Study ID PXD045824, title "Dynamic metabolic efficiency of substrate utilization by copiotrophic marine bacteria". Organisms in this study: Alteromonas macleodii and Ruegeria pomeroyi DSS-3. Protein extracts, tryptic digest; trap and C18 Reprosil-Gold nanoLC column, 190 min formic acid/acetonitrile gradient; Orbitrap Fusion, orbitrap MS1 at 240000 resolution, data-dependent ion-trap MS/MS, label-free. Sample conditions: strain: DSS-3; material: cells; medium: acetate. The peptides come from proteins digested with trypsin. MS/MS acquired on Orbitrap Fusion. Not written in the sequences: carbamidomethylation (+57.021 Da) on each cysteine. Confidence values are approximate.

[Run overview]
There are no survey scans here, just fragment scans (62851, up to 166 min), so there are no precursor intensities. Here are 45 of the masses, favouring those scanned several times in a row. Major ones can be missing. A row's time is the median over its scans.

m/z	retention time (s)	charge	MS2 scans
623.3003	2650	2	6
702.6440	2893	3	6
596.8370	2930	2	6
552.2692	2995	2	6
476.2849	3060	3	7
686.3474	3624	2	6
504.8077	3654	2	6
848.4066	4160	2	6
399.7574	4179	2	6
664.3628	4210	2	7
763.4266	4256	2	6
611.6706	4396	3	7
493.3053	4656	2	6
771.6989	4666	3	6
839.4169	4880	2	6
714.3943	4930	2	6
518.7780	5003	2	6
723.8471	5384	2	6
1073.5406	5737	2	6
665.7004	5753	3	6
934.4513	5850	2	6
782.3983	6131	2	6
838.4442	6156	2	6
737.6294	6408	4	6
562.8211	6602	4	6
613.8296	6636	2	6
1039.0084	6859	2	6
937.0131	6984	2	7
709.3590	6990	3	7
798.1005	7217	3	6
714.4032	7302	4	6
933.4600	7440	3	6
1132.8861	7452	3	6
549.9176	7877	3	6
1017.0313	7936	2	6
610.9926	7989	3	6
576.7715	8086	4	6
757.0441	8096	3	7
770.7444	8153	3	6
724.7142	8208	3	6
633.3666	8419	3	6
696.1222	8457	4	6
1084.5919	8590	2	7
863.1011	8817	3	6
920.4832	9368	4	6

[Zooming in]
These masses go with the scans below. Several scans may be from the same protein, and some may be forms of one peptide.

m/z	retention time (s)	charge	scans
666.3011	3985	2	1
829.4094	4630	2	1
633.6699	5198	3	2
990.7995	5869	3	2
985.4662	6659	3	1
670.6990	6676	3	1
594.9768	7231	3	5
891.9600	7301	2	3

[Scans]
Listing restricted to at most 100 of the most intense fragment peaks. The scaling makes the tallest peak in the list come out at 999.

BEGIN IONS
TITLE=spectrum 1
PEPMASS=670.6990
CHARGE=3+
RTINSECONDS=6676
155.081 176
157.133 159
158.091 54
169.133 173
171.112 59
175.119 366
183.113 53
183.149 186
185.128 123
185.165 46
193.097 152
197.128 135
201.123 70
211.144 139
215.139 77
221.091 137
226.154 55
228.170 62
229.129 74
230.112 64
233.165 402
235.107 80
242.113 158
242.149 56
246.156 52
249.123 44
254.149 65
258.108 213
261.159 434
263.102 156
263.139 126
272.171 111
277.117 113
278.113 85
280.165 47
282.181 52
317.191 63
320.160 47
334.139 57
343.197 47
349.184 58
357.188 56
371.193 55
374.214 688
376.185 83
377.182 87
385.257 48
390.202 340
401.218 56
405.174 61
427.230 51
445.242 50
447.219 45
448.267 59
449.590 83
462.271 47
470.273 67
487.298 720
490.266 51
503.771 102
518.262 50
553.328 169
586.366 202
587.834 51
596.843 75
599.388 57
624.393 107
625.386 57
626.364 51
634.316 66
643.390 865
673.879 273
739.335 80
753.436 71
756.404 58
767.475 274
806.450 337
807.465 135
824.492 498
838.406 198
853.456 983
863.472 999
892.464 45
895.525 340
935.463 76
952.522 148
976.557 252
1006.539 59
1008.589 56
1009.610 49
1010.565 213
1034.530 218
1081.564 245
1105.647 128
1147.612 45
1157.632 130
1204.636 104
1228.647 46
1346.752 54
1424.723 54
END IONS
Peaks accounted for: 158.09 -> y1-NH3; 175.12 -> y1; 211.14 -> b2-NH3; 228.17 -> b2; 229.13 -> y2-NH3; 242.15 -> internal LGA; 246.16 -> y2; 254.15 -> internal GPV; 278.11 -> internal GYG; 282.18 -> b3-NH3; 317.19 -> y3; 320.16 -> internal YGV; 357.19 -> y4-NH3; 374.21 -> y4; 377.18 -> internal GYGV; 401.22 -> internal FGPV; 470.27 -> y5-NH3; 487.30 -> y5; 586.37 -> y6; 626.36 -> y7-NH3; 634.32 -> b6; 643.39 -> y7; 806.45 -> y8; 838.41 -> b8; 863.47 -> y9; 935.46 -> b9; 976.56 -> y10; 1006.54 -> a10; 1034.53 -> b10; 1147.61 -> b11; 1204.64 -> b12; 1424.72 -> b14
Sequence: VKAGYDFGPVLGYGVLGAAR [0.99]
Source protein: Outer membrane protein, putative (SPO2133, Q5LRJ4)
Probably co-isolated: AADLFTQFDASYPGSPLAAEAHLKR [z=4] - 258.11 -> b3; 371.19 -> b4; 518.26 -> b5; 624.39 -> y5; 753.44 -> y6; 1008.59 -> y9; 1105.65 -> y10; 1346.75 -> y13

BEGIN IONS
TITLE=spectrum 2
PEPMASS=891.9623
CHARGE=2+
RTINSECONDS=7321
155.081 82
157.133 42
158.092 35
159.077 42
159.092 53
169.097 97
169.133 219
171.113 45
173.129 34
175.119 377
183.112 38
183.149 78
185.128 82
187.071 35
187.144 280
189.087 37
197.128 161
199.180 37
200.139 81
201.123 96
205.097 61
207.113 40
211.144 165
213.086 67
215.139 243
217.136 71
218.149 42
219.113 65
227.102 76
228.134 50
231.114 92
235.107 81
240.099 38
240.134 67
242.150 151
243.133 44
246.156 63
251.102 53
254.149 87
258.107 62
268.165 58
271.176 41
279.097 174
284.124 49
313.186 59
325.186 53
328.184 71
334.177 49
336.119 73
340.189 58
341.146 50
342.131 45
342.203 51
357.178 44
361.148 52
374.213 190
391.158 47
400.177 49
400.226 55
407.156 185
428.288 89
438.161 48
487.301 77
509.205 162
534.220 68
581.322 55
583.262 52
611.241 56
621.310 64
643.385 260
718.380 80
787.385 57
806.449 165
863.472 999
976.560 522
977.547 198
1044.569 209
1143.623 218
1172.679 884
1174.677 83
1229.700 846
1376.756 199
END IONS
Against scan 1, the neutral mass is about 227.17 Da lighter. Recurring here: that scan's y1, y2, y4, y5, y7, y8, y9 and y10. Shifted by that mass: that scan's b6 to 407.16 (b4 here), b8 to 611.24 (b6 here).
Peaks accounted for: 155.08 -> internal GP; 158.09 -> y1-NH3; 169.13 -> internal PV-CO; 171.11 -> internal LG; 175.12 -> y1; 197.13 -> internal PV; 205.10 -> internal FG; 242.15 -> internal LGA; 246.16 -> y2; 251.10 -> internal YD-CO; 254.15 -> internal GPV; 279.10 -> internal YD; 313.19 -> internal LGAA; 334.18 -> internal LGY; 336.12 -> internal GYD; 374.21 -> y4; 407.16 -> b4; 487.30 -> y5; 611.24 -> b6; 643.39 -> y7; 806.45 -> y8; 863.47 -> y9; 976.56 -> y10; 1172.68 -> y12; 1229.70 -> y13; 1376.76 -> y14
Sequence: AGYDFGPVLGYGVLGAAR [0.99]
Source protein: Outer membrane protein, putative (SPO2133, Q5LRJ4)

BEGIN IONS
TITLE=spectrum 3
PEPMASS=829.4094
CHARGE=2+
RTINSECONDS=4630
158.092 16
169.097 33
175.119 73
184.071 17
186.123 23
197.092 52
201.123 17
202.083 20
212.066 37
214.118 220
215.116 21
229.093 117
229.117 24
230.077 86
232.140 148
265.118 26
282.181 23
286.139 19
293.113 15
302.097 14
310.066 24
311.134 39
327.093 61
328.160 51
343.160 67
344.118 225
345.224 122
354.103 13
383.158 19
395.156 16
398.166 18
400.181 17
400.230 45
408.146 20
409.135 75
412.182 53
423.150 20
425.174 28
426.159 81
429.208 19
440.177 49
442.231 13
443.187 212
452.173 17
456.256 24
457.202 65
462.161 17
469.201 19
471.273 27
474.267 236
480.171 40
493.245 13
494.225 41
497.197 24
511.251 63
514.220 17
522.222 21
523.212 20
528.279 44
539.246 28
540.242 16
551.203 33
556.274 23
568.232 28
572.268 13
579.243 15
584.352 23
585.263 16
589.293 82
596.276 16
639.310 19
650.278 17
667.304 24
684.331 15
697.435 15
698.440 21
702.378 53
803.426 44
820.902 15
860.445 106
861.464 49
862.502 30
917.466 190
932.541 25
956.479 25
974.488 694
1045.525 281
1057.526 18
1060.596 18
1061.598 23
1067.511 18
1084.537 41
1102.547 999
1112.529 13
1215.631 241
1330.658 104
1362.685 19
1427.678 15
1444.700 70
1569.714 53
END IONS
Peaks accounted for: 158.09 -> y1-NH3; 175.12 -> y1; 186.12 -> a2; 197.09 -> b2-NH3; 201.12 -> internal DL-CO; 202.08 -> internal ND-CO; 214.12 -> b2; 215.12 -> y2-NH3; 229.09 -> internal NN; 229.12 -> internal DL; 230.08 -> internal ND; 232.14 -> y2; 286.14 -> internal DLG; 311.13 -> b3-NH3; 328.16 -> b3; 343.16 -> internal NDL; 344.12 -> internal NND; 345.22 -> y3; 400.18 -> internal NDLG; 425.17 -> b4-H2O; 426.16 -> b4-NH3; 443.19 -> b4; 456.26 -> y4-H2O; 457.20 -> internal NNDL; 474.27 -> y4; 528.28 -> a5; 539.25 -> b5-NH3; 556.27 -> b5; 572.27 -> y5-NH3; 589.29 -> y5; 667.30 -> b7-NH3; 684.33 -> b7; 702.38 -> y6; 803.43 -> y7; 820.90 -> precursor-NH3++; 860.45 -> y8; 917.47 -> y9; 956.48 -> y10-H2O; 974.49 -> y10; 1045.53 -> y11; 1084.54 -> y12-H2O; 1102.55 -> y12; 1215.63 -> y13; 1330.66 -> y14; 1427.68 -> y15-NH3; 1444.70 -> y15
Sequence: VNNDLGAGGGTLDEIGR [0.99]
Source protein: Outer membrane protein, putative (SPO2133, Q5LRJ4)

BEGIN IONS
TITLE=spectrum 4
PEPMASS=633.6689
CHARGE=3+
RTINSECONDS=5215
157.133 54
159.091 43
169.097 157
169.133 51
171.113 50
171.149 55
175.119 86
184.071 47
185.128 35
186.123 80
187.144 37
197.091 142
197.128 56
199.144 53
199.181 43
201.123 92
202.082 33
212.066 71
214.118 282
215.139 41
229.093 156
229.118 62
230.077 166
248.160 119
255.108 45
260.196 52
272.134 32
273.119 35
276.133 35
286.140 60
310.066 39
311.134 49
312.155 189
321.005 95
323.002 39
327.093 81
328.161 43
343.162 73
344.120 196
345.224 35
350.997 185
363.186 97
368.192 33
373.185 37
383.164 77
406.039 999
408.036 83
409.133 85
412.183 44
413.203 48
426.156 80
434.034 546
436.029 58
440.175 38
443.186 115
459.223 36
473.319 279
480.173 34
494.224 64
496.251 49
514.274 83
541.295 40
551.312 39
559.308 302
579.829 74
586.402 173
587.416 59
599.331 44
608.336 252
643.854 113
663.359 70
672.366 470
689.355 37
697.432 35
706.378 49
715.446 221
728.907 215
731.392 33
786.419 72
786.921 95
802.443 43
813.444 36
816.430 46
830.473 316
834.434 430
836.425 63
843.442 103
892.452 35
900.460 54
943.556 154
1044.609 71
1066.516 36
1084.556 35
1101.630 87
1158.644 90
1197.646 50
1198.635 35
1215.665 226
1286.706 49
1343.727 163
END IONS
Compared with scan 3, the neutral mass is about 241.18 Da heavier. Recurring here: that scan's b2, b3 and b4. Shifted by that mass: that scan's y2 to 473.32 (y4 here), y3 to 586.40 (y5 here), y4 to 715.45 (y6 here), y5 to 830.47 (y7 here), y6 to 943.56 (y8 here).
Peaks accounted for: 171.11 -> internal LG; 186.12 -> a2; 187.14 -> internal TL-CO; 197.09 -> b2-NH3; 197.13 -> internal TL-H2O; 201.12 -> internal DL-CO; 202.08 -> internal ND-CO; 214.12 -> b2; 215.14 -> internal TL; 229.09 -> internal NN; 229.12 -> internal DL; 230.08 -> internal ND; 260.20 -> y2; 273.12 -> internal GGGT; 286.14 -> internal DLG; 311.13 -> b3-NH3; 328.16 -> b3; 343.16 -> internal NDL; 344.12 -> internal NND; 443.19 -> b4; 473.32 -> y4; 551.31 -> y10++; 579.83 -> y11++; 586.40 -> y5; 599.33 -> y12-H2O++; 608.34 -> y12++; 643.85 -> y13++; 663.36 -> y14-H2O++; 672.37 -> y14++; 697.43 -> y6-H2O; 715.45 -> y6; 728.91 -> y15++; 786.42 -> y16++; 786.92 -> y16++ isotope; 813.44 -> y7-NH3; 830.47 -> y7; 834.43 -> y17-H2O++; 843.44 -> y17++; 900.46 -> y18++; 943.56 -> y8; 1044.61 -> y9; 1101.63 -> y10; 1158.64 -> y11; 1197.65 -> y12-H2O; 1198.64 -> y12-NH3; 1215.67 -> y12; 1286.71 -> y13; 1343.73 -> y14
Sequence: VNNDLGAGGGTLDEIGRLK [0.99]
Source protein: Outer membrane protein, putative (SPO2133, Q5LRJ4)

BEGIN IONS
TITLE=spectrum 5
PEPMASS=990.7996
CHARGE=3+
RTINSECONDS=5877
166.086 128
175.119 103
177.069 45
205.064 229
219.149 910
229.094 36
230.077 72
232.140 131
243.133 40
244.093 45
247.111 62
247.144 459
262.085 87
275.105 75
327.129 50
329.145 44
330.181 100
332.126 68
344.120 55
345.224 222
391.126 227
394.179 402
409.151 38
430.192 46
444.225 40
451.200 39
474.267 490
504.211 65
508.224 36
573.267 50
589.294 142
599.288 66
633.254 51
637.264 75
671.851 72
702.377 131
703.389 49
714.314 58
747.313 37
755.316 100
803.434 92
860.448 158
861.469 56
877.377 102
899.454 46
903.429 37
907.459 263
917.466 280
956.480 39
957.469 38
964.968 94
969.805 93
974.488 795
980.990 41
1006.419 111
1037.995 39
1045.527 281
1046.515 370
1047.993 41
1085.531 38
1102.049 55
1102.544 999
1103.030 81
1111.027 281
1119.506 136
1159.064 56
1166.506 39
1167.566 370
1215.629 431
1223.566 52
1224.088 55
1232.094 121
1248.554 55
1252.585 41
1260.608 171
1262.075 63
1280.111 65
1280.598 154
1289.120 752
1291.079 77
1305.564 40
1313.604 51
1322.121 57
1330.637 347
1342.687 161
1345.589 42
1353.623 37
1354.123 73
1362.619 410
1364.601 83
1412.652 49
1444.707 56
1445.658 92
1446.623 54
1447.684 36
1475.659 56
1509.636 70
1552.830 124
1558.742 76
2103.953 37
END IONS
Relative to scan 3, the neutral mass is about 1312.57 Da heavier. Shared peaks include that scan's y6, y8, y9, y10, y11, y12, y13 and y15.
Peaks accounted for: 175.12 -> y1; 177.07 -> internal M[Oxidation]G-CO; 205.06 -> internal M[Oxidation]G; 219.15 -> a2; 229.09 -> internal NN; 230.08 -> internal ND; 232.14 -> y2; 243.13 -> internal EL; 244.09 -> internal GGE; 247.11 -> internal VM[Oxidation]; 247.14 -> b2; 262.09 -> internal M[Oxidation]GG; 330.18 -> b3-CH4SO; 344.12 -> internal NND; 345.22 -> y3; 391.13 -> internal M[Oxidation]GGE; 394.18 -> b3; 444.23 -> b5-CH4SO; 451.20 -> b4; 474.27 -> y4; 508.22 -> b5; 573.27 -> b6-CH4SO; 589.29 -> y5; 637.26 -> b6; 702.38 -> y6; 860.45 -> y8; 899.45 -> y9-H2O; 907.46 -> y18++; 917.47 -> y9; 956.48 -> y10-H2O; 957.47 -> y10-NH3; 964.97 -> y19++; 974.49 -> y10; 1038.00 -> y20-NH3++; 1045.53 -> y11; 1046.52 -> y20++; 1102.54 -> y12; 1111.03 -> y21++; 1159.06 -> y22-NH3++; 1167.57 -> y22++; 1215.63 -> y13; 1223.57 -> y23-NH3++; 1232.09 -> y23++; 1260.61 -> y24++; 1280.11 -> y25-H2O++; 1280.60 -> y25-NH3++; 1289.12 -> y25++; 1330.64 -> y26-CH4SO++; 1353.62 -> y26-H2O++; 1354.12 -> y26-NH3++; 1362.62 -> y26++; 1412.65 -> b12; 1444.71 -> y15; 1558.74 -> y16
Sequence: FVM[Oxidation]GGELEYDRVNNDLGAGGGTLDEIGR [0.99]
Source protein: Outer membrane protein, putative (SPO2133, Q5LRJ4)

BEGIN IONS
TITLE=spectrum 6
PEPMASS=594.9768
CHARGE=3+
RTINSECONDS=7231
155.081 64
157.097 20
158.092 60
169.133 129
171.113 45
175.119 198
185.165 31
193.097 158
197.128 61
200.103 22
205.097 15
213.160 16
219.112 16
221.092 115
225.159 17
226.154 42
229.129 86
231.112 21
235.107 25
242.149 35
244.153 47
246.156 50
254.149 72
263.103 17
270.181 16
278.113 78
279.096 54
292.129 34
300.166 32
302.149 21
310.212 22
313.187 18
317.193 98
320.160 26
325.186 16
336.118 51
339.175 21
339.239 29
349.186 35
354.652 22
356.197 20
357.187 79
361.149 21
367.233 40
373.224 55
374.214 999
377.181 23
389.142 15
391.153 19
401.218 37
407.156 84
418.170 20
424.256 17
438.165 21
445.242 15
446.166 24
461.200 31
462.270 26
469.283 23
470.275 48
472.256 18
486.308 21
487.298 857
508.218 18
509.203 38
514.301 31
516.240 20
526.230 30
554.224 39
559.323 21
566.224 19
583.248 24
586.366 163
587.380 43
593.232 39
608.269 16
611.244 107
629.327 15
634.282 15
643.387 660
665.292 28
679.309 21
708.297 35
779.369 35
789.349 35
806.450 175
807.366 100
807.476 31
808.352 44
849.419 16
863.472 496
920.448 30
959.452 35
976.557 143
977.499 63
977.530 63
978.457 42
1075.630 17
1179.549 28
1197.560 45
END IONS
Same neutral mass as scan 2, at another charge. The peaks in common include scan 2's y1, y2, y4, y5, y7, y8, y9 and y10.
Peaks accounted for: 155.08 -> internal GP; 157.10 -> internal GV; 158.09 -> y1-NH3; 169.13 -> internal PV-CO; 171.11 -> internal LG; 175.12 -> y1; 185.17 -> internal VL-CO; 193.10 -> internal GY-CO; 197.13 -> internal PV; 200.10 -> internal GAA; 205.10 -> internal FG; 213.16 -> internal VL; 221.09 -> internal GY; 229.13 -> y2-NH3; 235.11 -> internal DF-CO; 242.15 -> internal LGA; 244.15 -> y5++; 246.16 -> y2; 254.15 -> internal GPV; 263.10 -> internal DF; 270.18 -> internal VLG; 278.11 -> internal GYG; 279.10 -> internal YD; 292.13 -> b3; 300.17 -> y3-NH3; 302.15 -> internal FGP; 310.21 -> internal PVL; 313.19 -> internal LGAA; 317.19 -> y3; 320.16 -> internal YGV; 336.12 -> internal GYD; 357.19 -> y4-NH3; 367.23 -> internal GPVL; 374.21 -> y4; 377.18 -> internal GYGV; 389.14 -> b4-H2O; 401.22 -> internal FGPV; 407.16 -> b4; 470.28 -> y5-NH3; 487.30 -> y5; 526.23 -> a5; 554.22 -> b5; 583.25 -> a6; 586.37 -> y6; 593.23 -> b6-H2O; 611.24 -> b6; 643.39 -> y7; 708.30 -> b7; 779.37 -> a8; 789.35 -> b8-H2O; 806.45 -> y8; 807.37 -> b8; 863.47 -> y9; 920.45 -> b9; 959.45 -> b10-H2O; 976.56 -> y10; 1075.63 -> y11; 1179.55 -> b12-H2O; 1197.56 -> b12
Sequence: AGYDFGPVLGYGVLGAAR [0.99]
Source protein: Outer membrane protein, putative (SPO2133, Q5LRJ4)

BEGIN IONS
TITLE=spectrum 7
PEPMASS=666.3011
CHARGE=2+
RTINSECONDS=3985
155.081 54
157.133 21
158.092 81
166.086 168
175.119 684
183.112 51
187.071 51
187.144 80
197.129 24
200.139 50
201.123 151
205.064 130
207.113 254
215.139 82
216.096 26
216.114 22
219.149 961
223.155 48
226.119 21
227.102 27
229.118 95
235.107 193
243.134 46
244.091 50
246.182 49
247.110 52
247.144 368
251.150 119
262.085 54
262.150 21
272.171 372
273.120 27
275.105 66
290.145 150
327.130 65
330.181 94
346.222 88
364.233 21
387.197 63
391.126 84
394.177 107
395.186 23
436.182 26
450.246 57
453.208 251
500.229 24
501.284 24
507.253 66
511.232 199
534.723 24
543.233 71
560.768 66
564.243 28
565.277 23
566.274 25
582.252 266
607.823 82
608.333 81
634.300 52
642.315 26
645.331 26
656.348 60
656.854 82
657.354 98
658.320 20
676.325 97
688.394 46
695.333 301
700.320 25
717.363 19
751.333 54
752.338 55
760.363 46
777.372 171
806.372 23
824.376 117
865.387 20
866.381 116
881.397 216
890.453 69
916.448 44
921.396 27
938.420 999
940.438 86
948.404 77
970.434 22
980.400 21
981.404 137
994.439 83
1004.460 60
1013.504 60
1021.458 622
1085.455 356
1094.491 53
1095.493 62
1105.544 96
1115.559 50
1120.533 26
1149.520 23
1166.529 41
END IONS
Relative to scan 5, this peptide measures about 1638.79 Da lighter. Shared peaks include that scan's b2, b3 and y1. Moved by the same mass, divided by the ion's charge: that scan's y26++ to 543.23 (y9++ here).
Peaks accounted for: 158.09 -> y1-NH3; 175.12 -> y1; 187.07 -> internal GE; 205.06 -> internal M[Oxidation]G; 215.14 -> internal EL-CO; 219.15 -> a2; 243.13 -> internal EL; 244.09 -> internal GGE; 247.11 -> internal VM[Oxidation]; 247.14 -> b2; 262.09 -> internal M[Oxidation]GG; 273.12 -> y2-NH3; 290.15 -> y2; 330.18 -> b3-CH4SO; 391.13 -> internal M[Oxidation]GGE; 394.18 -> b3; 436.18 -> y3-NH3; 453.21 -> y3; 511.23 -> y9-CH4SO++; 534.72 -> y9-NH3++; 543.23 -> y9++; 564.24 -> y4-H2O; 582.25 -> y4; 634.30 -> precursor-CH4SO++; 695.33 -> y5; 806.37 -> y6-H2O; 824.38 -> y6; 881.40 -> y7; 921.40 -> y8-NH3; 938.42 -> y8; 1021.46 -> y9-CH4SO; 1085.46 -> y9
Sequence: FVM[Oxidation]GGELEYDR [0.99]
Source protein: Outer membrane protein, putative (SPO2133, Q5LRJ4)

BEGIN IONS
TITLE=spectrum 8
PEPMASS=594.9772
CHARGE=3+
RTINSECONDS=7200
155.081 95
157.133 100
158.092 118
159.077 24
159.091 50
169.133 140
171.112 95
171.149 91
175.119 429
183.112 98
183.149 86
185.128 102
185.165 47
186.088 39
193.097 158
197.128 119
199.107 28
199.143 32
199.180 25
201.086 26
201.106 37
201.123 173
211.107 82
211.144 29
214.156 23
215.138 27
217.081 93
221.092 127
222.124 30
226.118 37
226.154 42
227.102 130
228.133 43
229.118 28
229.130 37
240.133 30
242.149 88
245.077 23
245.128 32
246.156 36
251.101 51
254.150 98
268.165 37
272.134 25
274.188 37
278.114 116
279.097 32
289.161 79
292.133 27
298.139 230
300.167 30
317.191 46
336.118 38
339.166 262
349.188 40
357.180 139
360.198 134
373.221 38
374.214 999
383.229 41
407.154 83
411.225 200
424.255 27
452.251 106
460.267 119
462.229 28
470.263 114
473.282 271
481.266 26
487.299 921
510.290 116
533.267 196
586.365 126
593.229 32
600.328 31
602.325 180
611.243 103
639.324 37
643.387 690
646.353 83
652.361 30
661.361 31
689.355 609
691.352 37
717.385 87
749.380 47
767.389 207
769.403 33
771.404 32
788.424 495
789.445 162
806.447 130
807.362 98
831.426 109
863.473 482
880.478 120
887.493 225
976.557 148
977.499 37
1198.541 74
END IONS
The same neutral mass as scan 2, at another charge, but 2 min earlier. Shared peaks include scan 2's y1, y2, y4, y5, y7, y8, y9 and y10.
Peaks accounted for: 158.09 -> y1-NH3; 175.12 -> y1; 229.13 -> y2-NH3; 242.15 -> internal LGA; 246.16 -> y2; 254.15 -> internal GPV; 278.11 -> internal GYG; 292.13 -> b3; 300.17 -> y3-NH3; 317.19 -> y3; 336.12 -> internal GYD; 374.21 -> y4; 407.15 -> b4; 487.30 -> y5; 586.37 -> y6; 593.23 -> b6-H2O; 611.24 -> b6; 643.39 -> y7; 806.45 -> y8; 807.36 -> b8; 863.47 -> y9; 976.56 -> y10
Sequence: AGYDFGPVLGYGVLGAAR [0.99]
Source protein: Outer membrane protein, putative (SPO2133, Q5LRJ4)

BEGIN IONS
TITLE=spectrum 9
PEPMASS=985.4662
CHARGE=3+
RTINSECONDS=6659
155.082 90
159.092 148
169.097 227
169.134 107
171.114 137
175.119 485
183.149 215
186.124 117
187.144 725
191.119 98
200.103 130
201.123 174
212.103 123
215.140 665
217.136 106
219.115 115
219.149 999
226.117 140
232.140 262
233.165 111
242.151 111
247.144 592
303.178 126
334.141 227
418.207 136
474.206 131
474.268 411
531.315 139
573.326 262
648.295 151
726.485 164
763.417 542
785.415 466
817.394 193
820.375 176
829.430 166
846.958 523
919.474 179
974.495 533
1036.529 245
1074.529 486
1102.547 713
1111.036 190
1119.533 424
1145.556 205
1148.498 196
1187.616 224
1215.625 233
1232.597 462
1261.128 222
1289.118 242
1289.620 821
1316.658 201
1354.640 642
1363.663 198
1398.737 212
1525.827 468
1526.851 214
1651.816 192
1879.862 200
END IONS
Against scan 5, the neutral mass is about 16.00 Da lighter. Recurring here: scan 5's y1, y2, y4, y10, y12, y13, y21++ and y25++. Shifted by that mass, divided by the ion's charge: scan 5's y26++ to 1354.64.
Peaks accounted for: 175.12 -> y1; 219.15 -> a2; 232.14 -> y2; 242.15 -> internal LGA; 247.14 -> b2; 474.27 -> y4; 785.42 -> y7-H2O; 974.50 -> y10; 1102.55 -> y12; 1111.04 -> y21++; 1215.63 -> y13; 1289.12 -> y25++; 1354.64 -> y26++
Sequence: FVMGGELEYDRVNNDLGAGGGTLDEIGR [0.90]
Source protein: Outer membrane protein, putative (SPO2133, Q5LRJ4)

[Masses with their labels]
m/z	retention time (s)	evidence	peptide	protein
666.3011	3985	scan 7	FVM[Oxidation]GGELEYDR	Outer membrane protein, putative (Q5LRJ4)
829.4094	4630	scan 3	VNNDLGAGGGTLDEIGR	Outer membrane protein, putative (Q5LRJ4)
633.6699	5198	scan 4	VNNDLGAGGGTLDEIGRLK	Outer membrane protein, putative (Q5LRJ4)
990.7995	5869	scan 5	FVM[Oxidation]GGELEYDRVNNDLGAGGGTLDEIGR	Outer membrane protein, putative (Q5LRJ4)
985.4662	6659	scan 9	FVMGGELEYDRVNNDLGAGGGTLDEIGR	Outer membrane protein, putative (Q5LRJ4)
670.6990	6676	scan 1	VKAGYDFGPVLGYGVLGAAR	Outer membrane protein, putative (Q5LRJ4)
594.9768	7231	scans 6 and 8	AGYDFGPVLGYGVLGAAR	Outer membrane protein, putative (Q5LRJ4)
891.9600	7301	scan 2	AGYDFGPVLGYGVLGAAR	Outer membrane protein, putative (Q5LRJ4)

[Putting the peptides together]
- Scans 1, 2, 3, 4, 5, 6, 7, 8 and 9: 6 peptides of Outer membrane protein, putative (SPO2133, Q5LRJ4). These scans cover residues 70-119 of its 178 residues.